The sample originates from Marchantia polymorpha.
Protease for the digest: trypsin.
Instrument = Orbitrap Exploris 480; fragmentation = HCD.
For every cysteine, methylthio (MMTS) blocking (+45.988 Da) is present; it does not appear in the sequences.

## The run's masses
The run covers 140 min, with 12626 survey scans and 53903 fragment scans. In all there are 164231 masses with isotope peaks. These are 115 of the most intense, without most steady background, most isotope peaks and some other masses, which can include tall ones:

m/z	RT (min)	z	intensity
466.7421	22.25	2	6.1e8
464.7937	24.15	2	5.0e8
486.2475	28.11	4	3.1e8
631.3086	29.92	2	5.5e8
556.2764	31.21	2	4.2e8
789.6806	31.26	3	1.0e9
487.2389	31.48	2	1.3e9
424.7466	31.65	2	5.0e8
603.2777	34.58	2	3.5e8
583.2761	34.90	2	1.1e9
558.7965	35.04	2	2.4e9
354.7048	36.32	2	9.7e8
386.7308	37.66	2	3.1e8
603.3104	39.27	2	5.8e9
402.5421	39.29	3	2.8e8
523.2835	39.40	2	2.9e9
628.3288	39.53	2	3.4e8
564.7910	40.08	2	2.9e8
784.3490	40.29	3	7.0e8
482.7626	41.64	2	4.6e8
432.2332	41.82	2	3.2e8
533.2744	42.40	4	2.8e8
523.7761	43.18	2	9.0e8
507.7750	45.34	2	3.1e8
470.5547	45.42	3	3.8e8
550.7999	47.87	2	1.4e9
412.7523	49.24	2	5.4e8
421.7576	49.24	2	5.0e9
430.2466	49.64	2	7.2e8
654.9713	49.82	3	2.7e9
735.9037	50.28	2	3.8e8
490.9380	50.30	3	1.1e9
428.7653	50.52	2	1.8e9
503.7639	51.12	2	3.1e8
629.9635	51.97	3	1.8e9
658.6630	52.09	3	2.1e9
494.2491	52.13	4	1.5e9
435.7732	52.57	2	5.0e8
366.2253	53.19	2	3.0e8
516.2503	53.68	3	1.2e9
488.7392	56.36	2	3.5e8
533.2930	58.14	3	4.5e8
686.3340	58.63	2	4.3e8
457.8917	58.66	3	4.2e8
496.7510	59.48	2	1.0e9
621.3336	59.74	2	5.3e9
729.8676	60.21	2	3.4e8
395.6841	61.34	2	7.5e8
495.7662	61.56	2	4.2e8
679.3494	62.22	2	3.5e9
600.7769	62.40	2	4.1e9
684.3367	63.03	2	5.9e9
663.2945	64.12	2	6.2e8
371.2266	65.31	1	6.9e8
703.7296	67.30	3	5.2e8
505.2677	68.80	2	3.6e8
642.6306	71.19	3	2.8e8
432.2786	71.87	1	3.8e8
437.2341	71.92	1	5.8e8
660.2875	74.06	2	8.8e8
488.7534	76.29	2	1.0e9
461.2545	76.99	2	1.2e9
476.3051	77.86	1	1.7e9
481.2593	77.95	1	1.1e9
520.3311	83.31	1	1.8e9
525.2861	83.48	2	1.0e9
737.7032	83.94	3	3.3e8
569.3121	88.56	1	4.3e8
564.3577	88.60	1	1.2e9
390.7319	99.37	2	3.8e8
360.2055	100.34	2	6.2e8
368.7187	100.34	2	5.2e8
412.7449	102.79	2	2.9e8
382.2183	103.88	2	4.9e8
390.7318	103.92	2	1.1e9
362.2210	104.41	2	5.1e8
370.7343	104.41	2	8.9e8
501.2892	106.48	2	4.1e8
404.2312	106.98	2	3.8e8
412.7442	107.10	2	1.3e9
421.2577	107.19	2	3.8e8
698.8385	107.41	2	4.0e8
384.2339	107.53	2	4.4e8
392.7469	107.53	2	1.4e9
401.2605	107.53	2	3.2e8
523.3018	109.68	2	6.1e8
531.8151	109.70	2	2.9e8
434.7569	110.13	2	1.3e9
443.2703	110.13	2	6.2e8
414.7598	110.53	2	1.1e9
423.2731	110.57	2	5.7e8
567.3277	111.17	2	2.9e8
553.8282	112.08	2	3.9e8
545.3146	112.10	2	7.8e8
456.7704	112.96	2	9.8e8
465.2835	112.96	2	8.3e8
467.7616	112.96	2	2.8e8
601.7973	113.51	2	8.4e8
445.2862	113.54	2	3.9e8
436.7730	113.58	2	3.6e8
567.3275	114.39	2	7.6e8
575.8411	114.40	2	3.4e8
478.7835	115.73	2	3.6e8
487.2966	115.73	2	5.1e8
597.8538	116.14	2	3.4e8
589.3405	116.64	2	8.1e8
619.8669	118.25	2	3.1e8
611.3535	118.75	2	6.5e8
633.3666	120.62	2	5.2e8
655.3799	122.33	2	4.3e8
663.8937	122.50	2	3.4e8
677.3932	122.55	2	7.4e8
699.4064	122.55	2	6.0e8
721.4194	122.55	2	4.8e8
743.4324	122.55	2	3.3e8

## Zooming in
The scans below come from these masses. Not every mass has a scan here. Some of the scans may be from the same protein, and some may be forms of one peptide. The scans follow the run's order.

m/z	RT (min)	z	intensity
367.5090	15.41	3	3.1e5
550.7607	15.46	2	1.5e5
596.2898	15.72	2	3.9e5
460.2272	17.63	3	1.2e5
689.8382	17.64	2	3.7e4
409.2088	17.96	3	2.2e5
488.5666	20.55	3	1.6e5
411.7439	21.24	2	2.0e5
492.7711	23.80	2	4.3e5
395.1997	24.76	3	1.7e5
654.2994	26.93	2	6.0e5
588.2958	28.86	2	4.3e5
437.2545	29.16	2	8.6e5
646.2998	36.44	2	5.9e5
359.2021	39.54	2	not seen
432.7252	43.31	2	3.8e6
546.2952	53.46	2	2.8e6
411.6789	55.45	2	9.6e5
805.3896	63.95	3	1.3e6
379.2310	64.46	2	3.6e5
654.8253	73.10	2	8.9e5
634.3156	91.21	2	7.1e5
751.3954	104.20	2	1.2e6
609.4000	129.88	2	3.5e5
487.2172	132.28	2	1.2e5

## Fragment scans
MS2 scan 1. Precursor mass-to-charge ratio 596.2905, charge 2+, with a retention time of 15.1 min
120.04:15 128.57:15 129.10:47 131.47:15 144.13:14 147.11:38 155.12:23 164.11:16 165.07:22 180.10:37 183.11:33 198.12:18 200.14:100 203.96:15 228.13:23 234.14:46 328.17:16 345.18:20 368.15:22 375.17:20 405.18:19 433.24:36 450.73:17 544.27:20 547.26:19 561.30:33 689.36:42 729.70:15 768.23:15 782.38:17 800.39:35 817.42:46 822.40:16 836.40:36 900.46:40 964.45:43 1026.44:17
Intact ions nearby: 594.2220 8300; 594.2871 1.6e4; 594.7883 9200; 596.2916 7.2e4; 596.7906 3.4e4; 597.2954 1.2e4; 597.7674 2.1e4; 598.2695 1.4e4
Best match: NLM[+15.9949]QQQAQSK
Certainty: 0.99
Source protein: AAA+ ATPase domain-containing protein (Mp_3g01020, A0AAF6AW37)
Fragment assignments: a2 at 200.14 | y1-H2O at 129.10 | y7 at 817.42 | y2 at 234.14 | y8 at 964.45 | y6 at 689.36 | y8-CH4SO at 900.46 | y1 at 147.11 | y4 at 433.24 | y7-NH3 at 800.39 | y5 at 561.30 | b2 at 228.13 | y5-NH3 at 544.27 | b3 at 375.17

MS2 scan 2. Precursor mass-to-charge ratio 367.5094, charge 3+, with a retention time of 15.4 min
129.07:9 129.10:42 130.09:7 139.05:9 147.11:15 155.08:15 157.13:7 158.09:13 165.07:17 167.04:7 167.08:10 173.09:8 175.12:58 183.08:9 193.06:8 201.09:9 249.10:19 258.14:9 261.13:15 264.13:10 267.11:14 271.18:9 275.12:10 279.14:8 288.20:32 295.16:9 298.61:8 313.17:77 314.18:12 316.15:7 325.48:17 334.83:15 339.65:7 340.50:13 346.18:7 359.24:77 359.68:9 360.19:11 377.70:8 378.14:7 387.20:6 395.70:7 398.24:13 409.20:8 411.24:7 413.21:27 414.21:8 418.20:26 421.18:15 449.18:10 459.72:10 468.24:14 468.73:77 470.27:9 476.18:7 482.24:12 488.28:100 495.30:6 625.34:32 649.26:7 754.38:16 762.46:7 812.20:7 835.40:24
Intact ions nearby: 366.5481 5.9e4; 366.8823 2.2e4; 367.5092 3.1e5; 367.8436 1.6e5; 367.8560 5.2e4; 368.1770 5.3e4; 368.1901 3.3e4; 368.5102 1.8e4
Best match: M[+15.9949]QAEHEALR
Certainty: 0.99
Source protein: AAA+ ATPase domain-containing protein (Mp_3g01020, A0AAF6AW37)
Fragment assignments: y4 at 488.28 | y5 2+ at 313.17 | y3 at 359.24 | y8-NH3 2+ at 468.73 | y1 at 175.12 | y5 at 625.34 | y2 at 288.20 | y7 2+ at 413.21 | int(EH-H2O) at 249.10 | y6 at 754.38 | int(EH) at 267.11 | y8-H2O 2+ at 468.24 | y1-NH3 at 158.09 | int(AE-H2O) at 183.08 | y2-NH3 at 271.18 | int(AE) at 201.09 | y4-H2O at 470.27 | int(AE-CO) at 173.09 | b5-NH3 2+ at 298.61 | y6 2+ at 377.70 | p-CH4SO 3+ at 346.18 | b4 at 476.18

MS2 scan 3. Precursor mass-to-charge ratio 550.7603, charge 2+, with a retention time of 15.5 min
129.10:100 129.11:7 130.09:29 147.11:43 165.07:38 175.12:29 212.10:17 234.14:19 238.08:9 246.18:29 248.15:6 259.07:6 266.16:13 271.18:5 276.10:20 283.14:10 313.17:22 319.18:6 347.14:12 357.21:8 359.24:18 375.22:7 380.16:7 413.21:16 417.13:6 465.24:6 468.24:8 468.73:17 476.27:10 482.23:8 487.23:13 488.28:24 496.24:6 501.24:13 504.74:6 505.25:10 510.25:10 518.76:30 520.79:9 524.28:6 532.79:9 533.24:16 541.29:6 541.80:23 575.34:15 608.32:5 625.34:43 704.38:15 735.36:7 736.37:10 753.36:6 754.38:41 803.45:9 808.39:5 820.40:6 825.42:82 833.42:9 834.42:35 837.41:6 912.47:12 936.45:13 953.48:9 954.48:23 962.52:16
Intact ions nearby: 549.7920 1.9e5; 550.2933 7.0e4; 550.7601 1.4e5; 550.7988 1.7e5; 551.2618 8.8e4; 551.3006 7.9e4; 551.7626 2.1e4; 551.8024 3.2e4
The same neutral mass as scan 2, in a different charge state and at about the same time. The peaks in common include that scan's y1, y3, y4, y5, y5 2+, y6 and y7 2+.
Best match: M[+15.9949]QAEHEALR
Certainty: 0.99
Source protein: AAA+ ATPase domain-containing protein (Mp_3g01020, A0AAF6AW37)
Fragment assignments: y7 at 825.42 | y5 at 625.34 | y6 at 754.38 | p-CH4SO 2+ at 518.76 | y1 at 175.12 | y4 at 488.28 | y5 2+ at 313.17 | b2 at 276.10 | y3 at 359.24 | y8-NH3 2+ at 468.73 | b2-CH4SO at 212.10 | y7 2+ at 413.21 | y8-NH3 at 936.45 | b3 at 347.14 | b3-CH4SO at 283.14 | y6-H2O at 736.37 | y8 at 953.48 | y8-H2O 2+ at 468.24 | b2-NH3 at 259.07 | y7-NH3 at 808.39 | y2-NH3 at 271.18 | y5-NH3 at 608.32

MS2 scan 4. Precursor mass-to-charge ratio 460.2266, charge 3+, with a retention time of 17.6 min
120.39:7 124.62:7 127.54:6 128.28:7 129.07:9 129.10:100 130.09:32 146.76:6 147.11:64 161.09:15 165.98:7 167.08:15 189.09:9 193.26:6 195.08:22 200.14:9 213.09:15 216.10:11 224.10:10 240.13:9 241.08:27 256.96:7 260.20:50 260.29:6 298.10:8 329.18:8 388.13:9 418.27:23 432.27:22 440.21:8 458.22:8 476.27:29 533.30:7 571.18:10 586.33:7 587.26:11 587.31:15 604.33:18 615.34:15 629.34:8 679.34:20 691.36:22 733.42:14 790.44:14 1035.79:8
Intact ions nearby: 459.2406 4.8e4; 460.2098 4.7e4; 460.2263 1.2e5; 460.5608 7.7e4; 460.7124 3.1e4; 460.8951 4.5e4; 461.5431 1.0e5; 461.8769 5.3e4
Best match: AKEEETSQTDLK
Certainty: 0.99
Source protein: Homeobox domain-containing protein (AXG93_1964s1070, A0A176VWY0)
Fragment assignments: y1-H2O at 129.10 | y1 at 147.11 | y2 at 260.20 | y1-NH3 at 130.09 | y4 at 476.27 | y6 at 691.36 | y5 at 604.33 | y5-NH3 at 587.31 | b5 at 587.26 | b2 at 200.14 | int(EEE) at 388.13 | b4 at 458.22 | b3 at 329.18 | b4-H2O at 440.21 | y5-H2O at 586.33

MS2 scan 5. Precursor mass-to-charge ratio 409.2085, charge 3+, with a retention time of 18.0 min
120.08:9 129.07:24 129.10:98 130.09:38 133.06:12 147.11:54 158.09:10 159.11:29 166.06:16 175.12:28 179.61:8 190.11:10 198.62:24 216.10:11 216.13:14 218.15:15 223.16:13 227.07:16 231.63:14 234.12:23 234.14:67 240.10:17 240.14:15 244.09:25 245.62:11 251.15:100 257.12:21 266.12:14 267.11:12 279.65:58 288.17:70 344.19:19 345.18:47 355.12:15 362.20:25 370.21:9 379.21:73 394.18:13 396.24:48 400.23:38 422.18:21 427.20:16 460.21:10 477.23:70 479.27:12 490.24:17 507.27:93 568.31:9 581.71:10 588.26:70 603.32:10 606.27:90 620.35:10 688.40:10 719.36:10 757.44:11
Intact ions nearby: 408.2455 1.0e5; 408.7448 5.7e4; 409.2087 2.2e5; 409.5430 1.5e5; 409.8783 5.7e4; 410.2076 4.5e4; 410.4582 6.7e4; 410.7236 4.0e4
Best match: LHQQLEDQSK
Certainty: 0.99
Source protein: Uncharacterized protein (AXG93_4170s1140, A0A176VMM4)
Fragment assignments: b2 at 251.15 | y1-H2O at 129.10 | b4 at 507.27 | y5 at 606.27 | b3 at 379.21 | y4 at 477.23 | y5-H2O at 588.26 | y2 at 234.14 | y1 at 147.11 | y3-NH3 at 345.18 | y1-NH3 at 130.09 | int(DQ) at 244.09 | y3 at 362.20 | int(QQ) at 257.12 | y3-H2O at 344.19 | b4-NH3 at 490.24 | y2-H2O at 216.13 | int(HQ) at 266.12 | int(HQQ) at 394.18 | a2 at 223.16 | a4 at 479.27 | b4-NH3 2+ at 245.62 | int(QS) at 216.10 | b5 at 620.35 | y4-NH3 at 460.21 | b3 2+ at 190.11 | b5-NH3 at 603.32 | int(QQL) at 370.21

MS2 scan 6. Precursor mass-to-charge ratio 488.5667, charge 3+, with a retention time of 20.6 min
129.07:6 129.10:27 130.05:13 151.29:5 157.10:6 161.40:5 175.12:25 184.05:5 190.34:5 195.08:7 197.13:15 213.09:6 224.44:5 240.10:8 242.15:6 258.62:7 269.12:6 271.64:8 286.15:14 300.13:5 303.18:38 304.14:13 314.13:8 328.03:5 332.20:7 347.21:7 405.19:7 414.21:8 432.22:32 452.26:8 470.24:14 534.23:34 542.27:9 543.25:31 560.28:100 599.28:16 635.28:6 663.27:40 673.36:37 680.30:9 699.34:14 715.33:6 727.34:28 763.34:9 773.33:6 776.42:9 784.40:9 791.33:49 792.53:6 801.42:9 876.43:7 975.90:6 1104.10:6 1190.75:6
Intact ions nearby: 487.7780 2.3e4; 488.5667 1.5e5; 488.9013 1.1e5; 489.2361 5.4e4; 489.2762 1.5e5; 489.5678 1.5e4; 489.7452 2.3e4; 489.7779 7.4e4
Best match: RM[+15.9949]TEEQIQEQR
Certainty: 0.99
Source protein: AAA+ ATPase domain-containing protein (Mp_3g01020, A0AAF6AW37)
Fragment assignments: y4 at 560.28 | b6 at 791.33 | b5 at 663.27 | y2 at 303.18 | y5 at 673.36 | b4 at 534.23 | y3 at 432.22 | y4-NH3 at 543.25 | b6-CH4SO at 727.34 | y1 at 175.12 | b5-CH4SO at 599.28 | b4-CH4SO at 470.24 | y2-NH3 at 286.15 | b2 at 304.14 | y4-H2O at 542.27 | a6 at 763.34 | y6 at 801.42 | y6-NH3 at 784.40 | y3-H2O at 414.21 | y4-H2O 2+ at 271.64 | b3 at 405.19 | b4-H2O 2+ at 258.62 | b6-H2O at 773.33 | a5 at 635.28 | int(QI) at 242.15

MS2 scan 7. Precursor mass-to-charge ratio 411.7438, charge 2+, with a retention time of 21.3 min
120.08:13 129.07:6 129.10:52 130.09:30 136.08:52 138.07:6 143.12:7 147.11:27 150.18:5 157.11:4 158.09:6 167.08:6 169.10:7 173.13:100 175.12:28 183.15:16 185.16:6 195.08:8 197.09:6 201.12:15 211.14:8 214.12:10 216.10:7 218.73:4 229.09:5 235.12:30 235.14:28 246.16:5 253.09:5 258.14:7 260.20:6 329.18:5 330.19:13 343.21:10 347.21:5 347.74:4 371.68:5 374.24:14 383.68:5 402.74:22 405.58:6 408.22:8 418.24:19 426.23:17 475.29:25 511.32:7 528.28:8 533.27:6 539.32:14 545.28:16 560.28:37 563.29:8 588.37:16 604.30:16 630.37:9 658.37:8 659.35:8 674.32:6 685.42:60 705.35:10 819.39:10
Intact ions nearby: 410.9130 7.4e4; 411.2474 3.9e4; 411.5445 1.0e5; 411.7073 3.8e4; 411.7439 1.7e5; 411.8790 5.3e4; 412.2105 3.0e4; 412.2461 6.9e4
Best match: HPLTNLK
Certainty: 0.99
Source protein: AAA+ ATPase domain-containing protein (AXG93_3559s1040, A0A176WL01)
Fragment assignments: y6 at 685.42 | y1-H2O at 129.10 | y1-NH3 at 130.09 | b2 at 235.12 | y1 at 147.11 | y4 at 475.29 | p-H2O 2+ at 402.74 | int(PLTN) at 426.23 | y5 at 588.37 | b5-H2O at 545.28 | y3 at 374.24 | int(PLTNL) at 539.32 | b3-H2O at 330.19 | y6 2+ at 343.21 | b5 at 563.29 | b6-NH3 at 659.35 | b6-H2O at 658.37 | y2 at 260.20 | int(LTN) at 329.18

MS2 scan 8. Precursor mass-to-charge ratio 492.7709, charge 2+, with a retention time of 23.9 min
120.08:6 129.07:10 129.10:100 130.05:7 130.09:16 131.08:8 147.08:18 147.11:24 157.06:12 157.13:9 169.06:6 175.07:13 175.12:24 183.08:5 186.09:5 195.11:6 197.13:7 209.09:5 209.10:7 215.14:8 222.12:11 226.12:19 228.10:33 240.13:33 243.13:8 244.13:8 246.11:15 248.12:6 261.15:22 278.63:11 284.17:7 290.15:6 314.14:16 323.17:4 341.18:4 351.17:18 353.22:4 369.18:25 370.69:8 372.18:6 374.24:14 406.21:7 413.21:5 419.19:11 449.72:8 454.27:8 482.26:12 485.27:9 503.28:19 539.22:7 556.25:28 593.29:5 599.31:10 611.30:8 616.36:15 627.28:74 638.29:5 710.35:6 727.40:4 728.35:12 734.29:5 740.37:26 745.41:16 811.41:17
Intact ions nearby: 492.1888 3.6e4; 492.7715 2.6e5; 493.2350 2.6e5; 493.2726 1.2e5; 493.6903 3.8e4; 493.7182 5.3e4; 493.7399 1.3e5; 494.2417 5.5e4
Best match: E[-18.0106]KEIELNK
Certainty: 0.90
Source protein: protein-disulfide reductase (Mp_3g20240, A0AAF6B2V3)
Fragment assignments: y1-H2O at 129.10 | b2 at 240.13 | b3 at 369.18 | y1 at 147.11 | y2 at 261.15 | y4 at 503.28 | b3-H2O at 351.17 | y1-NH3 at 130.09 | y6 at 745.41 | y5 at 616.36 | y3 at 374.24 | b4 at 482.26 | b2-H2O at 222.12 | y4-H2O at 485.27 | b5 at 611.30 | a4 at 454.27 | y2-NH3 at 244.13 | int(EIE) at 372.18 | b5-H2O at 593.29 | a3 at 341.18 | y6-H2O at 727.40

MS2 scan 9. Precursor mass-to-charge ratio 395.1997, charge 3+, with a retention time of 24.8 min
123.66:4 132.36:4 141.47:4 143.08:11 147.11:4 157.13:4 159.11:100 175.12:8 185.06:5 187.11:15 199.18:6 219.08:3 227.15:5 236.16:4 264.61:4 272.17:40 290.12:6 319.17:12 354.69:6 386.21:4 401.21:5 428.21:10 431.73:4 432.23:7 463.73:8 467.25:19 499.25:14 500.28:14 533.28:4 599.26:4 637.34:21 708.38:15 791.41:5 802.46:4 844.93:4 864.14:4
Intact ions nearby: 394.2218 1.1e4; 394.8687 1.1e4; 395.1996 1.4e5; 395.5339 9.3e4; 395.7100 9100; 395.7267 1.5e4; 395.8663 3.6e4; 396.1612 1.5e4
Best match: SVAAM[+15.9949]AHVEPR
Certainty: 0.99
Source protein: DnaJ homologue subfamily C GRV2/DNAJC13 N-terminal domain-containing protein (AXG93_857s1430, A0A176WCD4)
Fragment assignments: a2 at 159.11 | y2 at 272.17 | y5 at 637.34 | y9-CH4SO 2+ at 467.25 | y6 at 708.38 | b2 at 187.11 | y9 2+ at 499.25 | y4 at 500.28 | y5 2+ at 319.17 | int(AA) at 143.08 | y7 2+ at 428.21 | y8 2+ at 463.73 | y1 at 175.12 | y6 2+ at 354.69 | int(AAM[+15.9949]) at 290.12 | y7-CH4SO at 791.41 | y3 at 401.21 | y8-CH4SO 2+ at 431.73 | int(AM[+15.9949]) at 219.08

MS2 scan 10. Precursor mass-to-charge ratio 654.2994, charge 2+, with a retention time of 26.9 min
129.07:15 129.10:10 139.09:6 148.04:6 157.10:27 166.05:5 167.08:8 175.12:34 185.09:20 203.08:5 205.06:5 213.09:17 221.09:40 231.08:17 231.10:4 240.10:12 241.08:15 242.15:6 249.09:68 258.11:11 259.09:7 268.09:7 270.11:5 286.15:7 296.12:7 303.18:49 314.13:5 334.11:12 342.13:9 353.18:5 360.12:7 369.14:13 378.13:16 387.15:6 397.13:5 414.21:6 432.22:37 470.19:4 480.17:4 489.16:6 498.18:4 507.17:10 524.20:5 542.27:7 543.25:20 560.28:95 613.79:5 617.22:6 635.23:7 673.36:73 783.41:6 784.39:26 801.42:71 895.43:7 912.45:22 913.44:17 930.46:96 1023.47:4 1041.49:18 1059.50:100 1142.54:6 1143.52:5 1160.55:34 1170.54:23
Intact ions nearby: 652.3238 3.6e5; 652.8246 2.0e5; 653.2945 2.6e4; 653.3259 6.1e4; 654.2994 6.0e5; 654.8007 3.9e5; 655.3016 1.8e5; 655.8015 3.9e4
Relative to scan 6, the neutral mass is about 156.09 Da lighter. Shared peaks include that scan's y1, y2, y3, y4, y5 and y6. Moved by the same mass: that scan's b3 to 249.09 (b2 here), b4 to 378.13 (b3 here), b5 to 507.17 (b4 here), b6 to 635.23 (b5 here).
Best match: M[+15.9949]TEEQIQEQR
Certainty: 0.99
Source protein: AAA+ ATPase domain-containing protein (Mp_3g01020, A0AAF6AW37)
Fragment assignments: y8 at 1059.50 | y7 at 930.46 | y4 at 560.28 | y5 at 673.36 | y6 at 801.42 | b2 at 249.09 | y2 at 303.18 | a2 at 221.09 | y3 at 432.22 | y9 at 1160.55 | y1 at 175.12 | y6-NH3 at 784.39 | y7-H2O at 912.45 | b2-CH4SO at 185.09 | y4-NH3 at 543.25 | y8-H2O at 1041.49 | int(TE-H2O) at 213.09 | b2-H2O at 231.08 | y7-NH3 at 913.44 | b3 at 378.13 | int(EE-H2O) at 241.08 | int(EEQ-H2O) at 369.14 | int(EQ-H2O) at 240.10 | int(EQ) at 258.11 | b4 at 507.17 | y4-H2O at 542.27 | int(EE) at 259.09 | y2-NH3 at 286.15 | b5 at 635.23 | b3-H2O at 360.12 | y6-H2O at 783.41 | y9-H2O at 1142.54 | b5-H2O at 617.22 | b4-H2O at 489.16 | int(QI) at 242.15 | int(EEQ) at 387.15 | y3-H2O at 414.21 | b3-CH4SO at 314.13 | y9-NH3 at 1143.52 | int(TE) at 231.10

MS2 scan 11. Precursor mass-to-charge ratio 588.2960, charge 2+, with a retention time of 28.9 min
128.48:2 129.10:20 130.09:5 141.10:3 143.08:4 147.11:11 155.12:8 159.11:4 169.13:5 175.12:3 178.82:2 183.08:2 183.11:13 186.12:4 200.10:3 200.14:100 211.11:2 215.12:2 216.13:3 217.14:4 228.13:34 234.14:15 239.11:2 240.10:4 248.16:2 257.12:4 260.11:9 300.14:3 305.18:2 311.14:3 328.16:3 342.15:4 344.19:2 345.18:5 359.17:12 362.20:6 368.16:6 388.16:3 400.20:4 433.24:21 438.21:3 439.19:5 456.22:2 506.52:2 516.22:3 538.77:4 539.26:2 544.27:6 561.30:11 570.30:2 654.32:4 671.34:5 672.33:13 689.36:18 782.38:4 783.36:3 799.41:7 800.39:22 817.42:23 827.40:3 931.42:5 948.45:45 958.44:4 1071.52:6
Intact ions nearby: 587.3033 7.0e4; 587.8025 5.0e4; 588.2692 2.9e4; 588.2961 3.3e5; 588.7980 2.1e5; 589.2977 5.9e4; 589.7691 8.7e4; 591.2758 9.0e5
Relative to scan 1, this peptide measures about 15.99 Da lighter. Recurring here: scan 1's b2, y1, y2, y4, y5, y6 and y7. Shifted by that mass: that scan's b3 to 359.17, y8 to 948.45.
Best match: NLMQQQAQSK
Certainty: 0.99
Source protein: AAA+ ATPase domain-containing protein (Mp_3g01020, A0AAF6AW37)
Fragment assignments: a2 at 200.14 | y8 at 948.45 | b2 at 228.13 | y7 at 817.42 | y7-NH3 at 800.39 | y4 at 433.24 | y1-H2O at 129.10 | y6 at 689.36 | y2 at 234.14 | y6-NH3 at 672.33 | b3 at 359.17 | y5 at 561.30 | y1 at 147.11 | int(MQ) at 260.11 | y7-H2O at 799.41 | y5-NH3 at 544.27 | y3 at 362.20 | y6-H2O at 671.34 | y1-NH3 at 130.09 | y8-NH3 at 931.42 | int(QQ) at 257.12 | b3-NH3 at 342.15 | y7-H2O 2+ at 400.20 | y2-H2O at 216.13 | int(MQQQ) at 516.22 | int(QQA) at 328.16 | int(MQQ) at 388.16 | int(QA) at 200.10 | int(QQQA) at 456.22 | y3-H2O at 344.19 | b2-NH3 at 211.11

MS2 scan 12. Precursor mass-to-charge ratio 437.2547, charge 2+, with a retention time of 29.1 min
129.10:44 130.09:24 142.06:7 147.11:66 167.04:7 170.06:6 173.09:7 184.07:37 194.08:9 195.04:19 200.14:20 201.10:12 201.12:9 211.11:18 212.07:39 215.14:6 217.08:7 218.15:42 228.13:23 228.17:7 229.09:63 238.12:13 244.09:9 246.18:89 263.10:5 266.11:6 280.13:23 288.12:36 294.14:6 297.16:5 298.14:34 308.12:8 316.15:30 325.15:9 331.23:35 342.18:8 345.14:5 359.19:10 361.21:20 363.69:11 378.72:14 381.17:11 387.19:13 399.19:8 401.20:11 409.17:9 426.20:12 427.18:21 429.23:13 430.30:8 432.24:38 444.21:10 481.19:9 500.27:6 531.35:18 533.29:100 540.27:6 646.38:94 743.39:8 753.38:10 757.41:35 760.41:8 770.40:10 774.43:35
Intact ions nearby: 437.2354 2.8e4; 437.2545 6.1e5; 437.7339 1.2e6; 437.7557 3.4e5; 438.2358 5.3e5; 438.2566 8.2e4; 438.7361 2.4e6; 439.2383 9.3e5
Best match: VQDTVIAK
Certainty: 0.99
Source protein: DnaJ homologue subfamily C GRV2/DNAJC13 N-terminal domain-containing protein (AXG93_857s1430, A0A176WCD4)
Fragment assignments: y6 at 646.38 | y1 at 147.11 | y1-H2O at 129.10 | y2 at 218.15 | y7-NH3 at 757.41 | y7 at 774.43 | y3 at 331.23 | int(DTV-H2O) at 298.14 | int(DTV) at 316.15 | y1-NH3 at 130.09 | b2 at 228.13 | b4-NH3 at 427.18 | a2 at 200.14 | y5 at 531.35 | b2-NH3 at 211.11 | y7-H2O 2+ at 378.72 | int(DTVI) at 429.23 | b4-H2O at 426.20 | b4 at 444.21 | y2-NH3 at 201.12 | b3-H2O at 325.15 | y4 at 430.30 | int(QDT) at 345.14
Probably co-isolated: NNITADVK, charge 2, m/z 437.73; its peaks: b2 at 229.09 | y2 at 246.18 | b3 at 342.18 | y3 at 361.21 | y4 at 432.24 | y5 at 533.29 | y7 at 760.41

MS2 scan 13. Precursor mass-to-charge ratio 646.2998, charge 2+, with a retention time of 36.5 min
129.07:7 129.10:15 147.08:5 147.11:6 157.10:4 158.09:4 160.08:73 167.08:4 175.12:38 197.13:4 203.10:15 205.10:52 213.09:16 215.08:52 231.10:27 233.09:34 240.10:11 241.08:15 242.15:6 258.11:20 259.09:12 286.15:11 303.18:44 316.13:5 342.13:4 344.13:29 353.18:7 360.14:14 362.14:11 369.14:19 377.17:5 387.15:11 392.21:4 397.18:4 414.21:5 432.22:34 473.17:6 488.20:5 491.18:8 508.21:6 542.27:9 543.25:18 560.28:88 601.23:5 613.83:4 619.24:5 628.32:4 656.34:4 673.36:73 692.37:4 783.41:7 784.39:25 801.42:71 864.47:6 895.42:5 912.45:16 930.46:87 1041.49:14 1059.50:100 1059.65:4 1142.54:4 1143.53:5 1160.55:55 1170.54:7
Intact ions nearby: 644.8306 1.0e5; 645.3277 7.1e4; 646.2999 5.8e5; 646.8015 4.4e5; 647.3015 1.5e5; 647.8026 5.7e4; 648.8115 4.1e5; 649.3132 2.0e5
Against scan 10, the neutral mass is about 16.00 Da lighter. Shared peaks include that scan's y2, y3, y4, y5, y6, y7, y8 and y9. Shifted by that mass: scan 10's b2 to 233.09, b3 to 362.14, b4 to 491.18, b5 to 619.24.
Best match: MTEEQIQEQR
Certainty: 0.99
Source protein: AAA+ ATPase domain-containing protein (Mp_3g01020, A0AAF6AW37)
Fragment assignments: y8 at 1059.50 | y4 at 560.28 | y7 at 930.46 | y5 at 673.36 | y6 at 801.42 | y9 at 1160.55 | b2-H2O at 215.08 | a2 at 205.10 | y2 at 303.18 | y1 at 175.12 | y3 at 432.22 | b2 at 233.09 | b3-H2O at 344.13 | int(TE) at 231.10 | y6-NH3 at 784.39 | int(EQ) at 258.11 | int(EEQ-H2O) at 369.14 | y4-NH3 at 543.25 | int(TE-H2O) at 213.09 | y7-H2O at 912.45 | int(TE-CO) at 203.10 | int(EE-H2O) at 241.08 | y8-H2O at 1041.49 | int(TEE) at 360.14 | int(EE) at 259.09 | int(EQ-H2O) at 240.10 | y2-NH3 at 286.15 | int(EEQ) at 387.15 | b3 at 362.14 | y4-H2O at 542.27 | b4 at 491.18 | y6-H2O at 783.41 | int(QI) at 242.15 | b4-H2O at 473.17 | b5-H2O at 601.23 | y3-H2O at 414.21 | int(TEEQ) at 488.20 | b5 at 619.24 | y9-NH3 at 1143.53 | y9-H2O at 1142.54 | y1-NH3 at 158.09 | y6-H2O 2+ at 392.21 | int(TEE-H2O) at 342.13 | y5-NH3 at 656.34

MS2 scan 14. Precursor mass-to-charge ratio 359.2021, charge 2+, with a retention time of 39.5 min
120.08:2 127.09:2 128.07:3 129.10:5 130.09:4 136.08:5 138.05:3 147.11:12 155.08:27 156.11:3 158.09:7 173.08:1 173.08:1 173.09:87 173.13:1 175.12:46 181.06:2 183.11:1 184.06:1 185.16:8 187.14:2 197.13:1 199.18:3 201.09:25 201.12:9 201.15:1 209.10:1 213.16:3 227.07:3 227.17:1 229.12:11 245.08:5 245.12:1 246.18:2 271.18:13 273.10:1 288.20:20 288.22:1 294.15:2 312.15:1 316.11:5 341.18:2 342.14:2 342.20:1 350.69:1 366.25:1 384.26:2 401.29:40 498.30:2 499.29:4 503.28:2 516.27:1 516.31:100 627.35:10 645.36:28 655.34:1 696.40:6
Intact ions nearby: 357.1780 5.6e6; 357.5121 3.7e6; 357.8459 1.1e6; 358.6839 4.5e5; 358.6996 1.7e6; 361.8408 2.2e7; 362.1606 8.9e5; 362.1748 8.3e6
Best match: unassigned

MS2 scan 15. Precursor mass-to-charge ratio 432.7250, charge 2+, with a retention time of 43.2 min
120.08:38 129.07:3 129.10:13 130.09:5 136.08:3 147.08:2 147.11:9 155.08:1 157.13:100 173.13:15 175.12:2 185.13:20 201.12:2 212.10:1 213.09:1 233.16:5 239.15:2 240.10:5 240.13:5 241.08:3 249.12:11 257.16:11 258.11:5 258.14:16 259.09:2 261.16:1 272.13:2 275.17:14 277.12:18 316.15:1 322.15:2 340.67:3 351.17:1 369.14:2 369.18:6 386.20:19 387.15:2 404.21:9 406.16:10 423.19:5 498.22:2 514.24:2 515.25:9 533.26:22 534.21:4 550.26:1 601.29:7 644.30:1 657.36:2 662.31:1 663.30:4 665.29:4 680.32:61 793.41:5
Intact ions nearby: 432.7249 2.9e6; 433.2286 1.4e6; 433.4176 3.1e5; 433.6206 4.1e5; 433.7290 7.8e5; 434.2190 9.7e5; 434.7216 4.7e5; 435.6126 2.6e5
Best match: ALFEEQK
Certainty: 0.99
Source protein: AAA+ ATPase domain-containing protein (Mp_3g01020, A0AAF6AW37)
Fragment assignments: a2 at 157.13 | y5 at 680.32 | imm(F) at 120.08 | y4 at 533.26 | b2 at 185.13 | y3-H2O at 386.20 | int(FE) at 277.12 | y2-NH3 at 258.14 | y2 at 275.17 | y1-H2O at 129.10 | int(FE-CO) at 249.12 | y2-H2O at 257.16 | int(FEE) at 406.16 | y4-H2O at 515.25 | y3 at 404.21 | y1 at 147.11 | int(EQ) at 258.11 | int(LF-CO) at 233.16 | y6 at 793.41 | y1-NH3 at 130.09 | int(EQ-H2O) at 240.10 | y5-NH3 at 663.30 | int(EE-H2O) at 241.08 | y5 2+ at 340.67 | int(EEQ-H2O) at 369.14 | int(EE) at 259.09 | int(EEQ) at 387.15 | int(LF) at 261.16 | y5-H2O at 662.31

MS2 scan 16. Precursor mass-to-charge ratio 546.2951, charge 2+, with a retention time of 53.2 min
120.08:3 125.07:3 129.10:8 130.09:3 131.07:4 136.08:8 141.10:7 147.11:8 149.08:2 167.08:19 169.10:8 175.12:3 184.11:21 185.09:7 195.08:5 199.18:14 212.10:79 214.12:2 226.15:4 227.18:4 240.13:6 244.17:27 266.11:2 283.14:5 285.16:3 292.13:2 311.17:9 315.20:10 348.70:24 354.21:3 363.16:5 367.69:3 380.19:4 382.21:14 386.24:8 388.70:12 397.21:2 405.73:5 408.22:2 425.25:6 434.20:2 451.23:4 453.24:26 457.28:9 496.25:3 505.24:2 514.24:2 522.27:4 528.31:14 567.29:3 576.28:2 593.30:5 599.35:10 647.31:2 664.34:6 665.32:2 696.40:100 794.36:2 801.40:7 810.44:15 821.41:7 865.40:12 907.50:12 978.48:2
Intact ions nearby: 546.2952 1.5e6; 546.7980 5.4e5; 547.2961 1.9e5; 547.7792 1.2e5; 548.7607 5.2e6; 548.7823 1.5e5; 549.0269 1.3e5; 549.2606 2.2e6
Best match: [+42.0106]-AAPNPAAAAAPK
Certainty: 0.99
Source protein: Uncharacterized protein (AXG93_1783s1210, A0A176VDJ6)
Fragment assignments: y8 at 696.40 | int(PN) at 212.10 | y2 at 244.17 | int(PAAAAA) at 453.24 | y8 2+ at 348.70 | int(PN-CO) at 184.11 | b2-H2O at 167.08 | y9 at 810.44 | int(PAAAA) at 382.21 | y6 at 528.31 | y10 at 907.50 | y7 at 599.35 | y3 at 315.20 | y5 at 457.28 | int(PAAA) at 311.17 | y4 at 386.24 | y1-H2O at 129.10 | y1 at 147.11 | int(AP) at 169.10 | int(AP-CO) at 141.10 | b2 at 185.09 | int(PAA) at 240.13 | int(APN) at 283.14 | y9 2+ at 405.73 | y2-H2O at 226.15 | int(PNPAAA) at 522.27 | int(APNP) at 380.19 | int(PNPAA) at 451.23 | y1-NH3 at 130.09 | int(AAAA) at 285.16 | y9-NH3 2+ at 397.21 | int(AAA) at 214.12

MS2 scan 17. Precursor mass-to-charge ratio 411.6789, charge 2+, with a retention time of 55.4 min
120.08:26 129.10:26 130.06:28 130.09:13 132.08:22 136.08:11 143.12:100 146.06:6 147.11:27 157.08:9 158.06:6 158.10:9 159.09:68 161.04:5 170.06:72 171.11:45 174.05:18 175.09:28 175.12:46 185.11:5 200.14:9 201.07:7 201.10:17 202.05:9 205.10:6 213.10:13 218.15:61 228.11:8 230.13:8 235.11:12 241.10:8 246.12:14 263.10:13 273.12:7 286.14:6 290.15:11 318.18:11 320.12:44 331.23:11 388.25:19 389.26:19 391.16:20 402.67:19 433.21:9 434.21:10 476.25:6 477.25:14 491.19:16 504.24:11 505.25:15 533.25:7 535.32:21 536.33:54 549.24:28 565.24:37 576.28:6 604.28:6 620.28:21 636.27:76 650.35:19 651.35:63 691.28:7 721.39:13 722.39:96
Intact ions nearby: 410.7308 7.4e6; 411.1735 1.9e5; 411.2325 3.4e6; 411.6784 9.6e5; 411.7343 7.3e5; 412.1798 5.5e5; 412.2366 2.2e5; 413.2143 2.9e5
Best match: no confident match

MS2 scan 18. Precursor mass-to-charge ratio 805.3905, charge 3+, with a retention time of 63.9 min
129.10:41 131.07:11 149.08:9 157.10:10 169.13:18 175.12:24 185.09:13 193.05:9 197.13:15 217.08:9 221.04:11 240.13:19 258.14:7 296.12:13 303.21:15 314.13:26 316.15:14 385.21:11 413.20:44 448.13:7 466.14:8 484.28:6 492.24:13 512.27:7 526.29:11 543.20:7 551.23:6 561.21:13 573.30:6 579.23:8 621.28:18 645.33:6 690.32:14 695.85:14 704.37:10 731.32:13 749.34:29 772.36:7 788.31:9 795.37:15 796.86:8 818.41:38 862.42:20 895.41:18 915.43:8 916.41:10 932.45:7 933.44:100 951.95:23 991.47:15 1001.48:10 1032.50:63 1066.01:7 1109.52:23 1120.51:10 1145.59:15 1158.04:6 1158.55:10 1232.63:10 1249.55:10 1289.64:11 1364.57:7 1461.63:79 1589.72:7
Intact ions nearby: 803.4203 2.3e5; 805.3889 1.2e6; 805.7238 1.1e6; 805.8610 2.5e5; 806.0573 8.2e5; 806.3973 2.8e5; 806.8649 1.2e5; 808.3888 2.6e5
Best match: VPSEVIAEKPDEEEIQETTDR
Certainty: 0.99
Source protein: SKI-interacting protein SKIP SNW domain-containing protein (AXG93_2587s1430, A0A176WQM2)
Fragment assignments: y12 at 1461.63 | b4 at 413.20 | y6 at 749.34 | int(PSE) at 314.13 | y1 at 175.12 | y19 2+ at 1109.52 | y16 2+ at 951.95 | y7 at 862.42 | int(EK-H2O) at 240.13 | y5 at 621.28 | a2 at 169.13 | y15 2+ at 895.41 | y8 at 991.47 | b2 at 197.13 | y13 2+ at 795.37 | int(SEV) at 316.15 | y12 2+ at 731.32 | int(PS) at 185.09 | int(PSE-H2O) at 296.12 | y4 at 492.24 | int(PSEVI) at 526.29 | a4 at 385.21 | y9 at 1120.51 | y17 2+ at 1001.48 | y10 at 1249.55 | int(PS-CO) at 157.10 | y20 2+ M+1 at 1158.55 | int(SE) at 217.08 | b5 at 512.27 | y20 3+ at 772.36 | y18 2+ at 1066.01 | y11 at 1364.57 | int(EK) at 258.14 | y13 at 1589.72 | a5 at 484.28 | y20 2+ at 1158.04

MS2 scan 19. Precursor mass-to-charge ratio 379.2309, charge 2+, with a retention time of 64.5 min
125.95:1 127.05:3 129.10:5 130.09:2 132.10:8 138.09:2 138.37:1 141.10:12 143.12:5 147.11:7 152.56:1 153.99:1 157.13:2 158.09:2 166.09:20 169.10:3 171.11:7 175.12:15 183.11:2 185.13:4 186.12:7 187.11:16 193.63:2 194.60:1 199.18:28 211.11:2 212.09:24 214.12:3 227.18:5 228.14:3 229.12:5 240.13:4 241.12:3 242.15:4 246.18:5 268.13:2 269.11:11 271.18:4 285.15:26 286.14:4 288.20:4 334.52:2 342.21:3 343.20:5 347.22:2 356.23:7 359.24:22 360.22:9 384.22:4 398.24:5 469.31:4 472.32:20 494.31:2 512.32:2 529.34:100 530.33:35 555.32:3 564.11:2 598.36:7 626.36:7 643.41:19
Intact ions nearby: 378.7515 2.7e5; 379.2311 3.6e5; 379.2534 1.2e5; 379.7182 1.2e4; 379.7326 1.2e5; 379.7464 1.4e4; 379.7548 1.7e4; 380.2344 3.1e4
Best match: NLGLNVK
Certainty: 0.98
Source protein: ABC transporter domain-containing protein (Mp_1g02590, A0AAF6AKS3)
Fragment assignments: y5 at 530.33 | b3 at 285.15 | y6 at 643.41 | y3 at 360.22 | y1 at 147.11 | y3-NH3 at 343.20 | b4 at 398.24 | y2 at 246.18 | y1-H2O at 129.10 | int(GLNV) at 384.22 | y3-H2O at 342.21 | b2 at 228.14 | y1-NH3 at 130.09 | b2-NH3 at 211.11 | b3-NH3 at 268.13

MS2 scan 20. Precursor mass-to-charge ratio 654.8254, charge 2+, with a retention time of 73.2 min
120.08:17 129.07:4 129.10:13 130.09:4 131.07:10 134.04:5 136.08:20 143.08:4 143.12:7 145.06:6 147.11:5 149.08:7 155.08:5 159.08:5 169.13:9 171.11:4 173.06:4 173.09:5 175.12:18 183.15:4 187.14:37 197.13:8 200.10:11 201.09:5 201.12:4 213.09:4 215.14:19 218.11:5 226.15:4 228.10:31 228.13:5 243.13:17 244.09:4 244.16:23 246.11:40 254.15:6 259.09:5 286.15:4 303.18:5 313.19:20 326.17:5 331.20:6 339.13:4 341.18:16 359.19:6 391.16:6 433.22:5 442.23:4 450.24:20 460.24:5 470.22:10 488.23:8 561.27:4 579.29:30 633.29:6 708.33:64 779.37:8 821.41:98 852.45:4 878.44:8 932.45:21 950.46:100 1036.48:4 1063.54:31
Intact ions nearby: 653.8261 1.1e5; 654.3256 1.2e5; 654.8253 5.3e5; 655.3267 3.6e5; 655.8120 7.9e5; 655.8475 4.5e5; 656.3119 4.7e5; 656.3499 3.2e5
Best match: SGTLEIEEFQR
Certainty: 0.99
Source protein: NADH:ubiquinone reductase (non-electrogenic) (AXG93_4003s1190, A0A176W900)
Fragment assignments: y7 at 950.46 | y6 at 821.41 | y5 at 708.33 | b3 at 246.11 | int(TL-CO) at 187.14 | y8 at 1063.54 | b3-H2O at 228.10 | y4 at 579.29 | y7-H2O at 932.45 | y3 at 450.24 | int(TL) at 215.14 | y1 at 175.12 | int(LE) at 243.13 | imm(F) at 120.08 | b4-H2O at 341.18 | b5-H2O at 470.22 | int(TL-H2O) at 197.13 | b5 at 488.23 | b2 at 145.06 | b4 at 359.19 | a4 at 331.20 | int(GT) at 159.08 | y2 at 303.18 | a3 at 218.11 | y3-NH3 at 433.22 | a5 at 460.24 | int(EE) at 259.09 | y2-NH3 at 286.15 | y4-H2O at 561.27

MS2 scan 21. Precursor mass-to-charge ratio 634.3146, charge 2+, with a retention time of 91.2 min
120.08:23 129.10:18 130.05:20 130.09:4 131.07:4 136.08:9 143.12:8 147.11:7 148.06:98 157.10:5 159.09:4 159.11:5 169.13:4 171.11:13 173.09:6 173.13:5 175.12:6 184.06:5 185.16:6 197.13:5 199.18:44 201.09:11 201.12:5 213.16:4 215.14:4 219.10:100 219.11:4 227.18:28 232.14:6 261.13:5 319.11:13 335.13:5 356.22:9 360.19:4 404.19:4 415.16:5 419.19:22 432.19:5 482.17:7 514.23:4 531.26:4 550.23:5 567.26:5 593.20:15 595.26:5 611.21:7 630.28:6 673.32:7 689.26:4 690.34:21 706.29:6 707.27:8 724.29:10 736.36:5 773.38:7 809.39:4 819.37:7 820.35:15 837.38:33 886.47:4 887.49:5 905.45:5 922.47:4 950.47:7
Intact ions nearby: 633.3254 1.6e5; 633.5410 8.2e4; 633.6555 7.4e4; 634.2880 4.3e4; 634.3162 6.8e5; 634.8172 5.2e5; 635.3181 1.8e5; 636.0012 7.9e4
Best match: no peptide assigned

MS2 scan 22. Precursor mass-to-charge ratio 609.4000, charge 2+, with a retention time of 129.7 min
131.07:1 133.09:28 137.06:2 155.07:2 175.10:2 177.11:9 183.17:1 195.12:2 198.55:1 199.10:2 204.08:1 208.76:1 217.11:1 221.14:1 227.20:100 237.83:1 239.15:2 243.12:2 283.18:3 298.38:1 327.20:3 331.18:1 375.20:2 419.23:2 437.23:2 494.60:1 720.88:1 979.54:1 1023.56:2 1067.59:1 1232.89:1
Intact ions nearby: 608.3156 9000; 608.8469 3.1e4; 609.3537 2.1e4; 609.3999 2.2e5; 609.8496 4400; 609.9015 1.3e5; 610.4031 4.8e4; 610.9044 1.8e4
Best match: no peptide assigned

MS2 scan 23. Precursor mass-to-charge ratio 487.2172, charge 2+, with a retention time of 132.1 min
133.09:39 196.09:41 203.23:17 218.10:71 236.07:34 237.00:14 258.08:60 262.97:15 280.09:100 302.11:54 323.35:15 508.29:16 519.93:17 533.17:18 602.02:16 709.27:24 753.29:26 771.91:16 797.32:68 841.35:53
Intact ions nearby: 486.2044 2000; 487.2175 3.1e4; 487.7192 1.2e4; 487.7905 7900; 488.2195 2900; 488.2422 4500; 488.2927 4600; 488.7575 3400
Best match: no reliable match

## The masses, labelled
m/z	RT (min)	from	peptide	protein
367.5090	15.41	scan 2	M[+15.9949]QAEHEALR	AAA+ ATPase domain-containing protein (A0AAF6AW37)
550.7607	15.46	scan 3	M[+15.9949]QAEHEALR	AAA+ ATPase domain-containing protein (A0AAF6AW37)
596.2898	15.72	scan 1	NLM[+15.9949]QQQAQSK	AAA+ ATPase domain-containing protein (A0AAF6AW37)
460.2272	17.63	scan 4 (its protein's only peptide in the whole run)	AKEEETSQTDLK	Homeobox domain-containing protein (A0A176VWY0) (rests on one peptide)
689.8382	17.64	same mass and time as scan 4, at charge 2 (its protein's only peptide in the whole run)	AKEEETSQTDLK	Homeobox domain-containing protein (A0A176VWY0) (rests on one peptide)
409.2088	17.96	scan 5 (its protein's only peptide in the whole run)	LHQQLEDQSK	Uncharacterized protein (A0A176VMM4) (rests on one peptide)
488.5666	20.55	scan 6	RM[+15.9949]TEEQIQEQR	AAA+ ATPase domain-containing protein (A0AAF6AW37)
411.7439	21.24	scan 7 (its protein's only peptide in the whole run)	HPLTNLK	AAA+ ATPase domain-containing protein (A0A176WL01) (rests on one peptide)
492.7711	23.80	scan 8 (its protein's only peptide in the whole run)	E[-18.0106]KEIELNK	protein-disulfide reductase (A0AAF6B2V3) (rests on one peptide)
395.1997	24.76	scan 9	SVAAM[+15.9949]AHVEPR	DnaJ homologue subfamily C GRV2/DNAJC13 N-terminal domain-containing protein (A0A176WCD4)
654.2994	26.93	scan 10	M[+15.9949]TEEQIQEQR	AAA+ ATPase domain-containing protein (A0AAF6AW37)
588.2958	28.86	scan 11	NLMQQQAQSK	AAA+ ATPase domain-containing protein (A0AAF6AW37)
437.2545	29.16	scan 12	VQDTVIAK	DnaJ homologue subfamily C GRV2/DNAJC13 N-terminal domain-containing protein (A0A176WCD4)
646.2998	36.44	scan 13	MTEEQIQEQR	AAA+ ATPase domain-containing protein (A0AAF6AW37)
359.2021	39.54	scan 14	no label	-
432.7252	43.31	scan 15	ALFEEQK	AAA+ ATPase domain-containing protein (A0AAF6AW37)
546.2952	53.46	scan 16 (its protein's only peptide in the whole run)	[+42.0106]-AAPNPAAAAAPK	Uncharacterized protein (A0A176VDJ6) (rests on one peptide)
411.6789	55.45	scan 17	no label	-
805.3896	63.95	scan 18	VPSEVIAEKPDEEEIQETTDR	SKI-interacting protein SKIP SNW domain-containing protein (A0A176WQM2)
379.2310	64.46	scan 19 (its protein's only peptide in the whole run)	NLGLNVK	ABC transporter domain-containing protein (A0AAF6AKS3) (rests on one peptide)
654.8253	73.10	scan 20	SGTLEIEEFQR	NADH:ubiquinone reductase (non-electrogenic) (A0A176W900)
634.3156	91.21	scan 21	no label	-
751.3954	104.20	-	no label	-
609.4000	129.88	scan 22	no label	-
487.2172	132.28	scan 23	no label	-

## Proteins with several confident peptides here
- Scans 1, 2, 3, 6, 10, 11, 13 and 15: 5 peptides of AAA+ ATPase domain-containing protein (Mp_3g01020, A0AAF6AW37). These scans cover residues 133-149, 164-172 and 194-204 of its 625 residues.
- Scans 9 and 12: 2 peptides of DnaJ homologue subfamily C GRV2/DNAJC13 N-terminal domain-containing protein (AXG93_857s1430, A0A176WCD4). These scans cover residues 1939-1946 and 2300-2310 of its 2974 residues.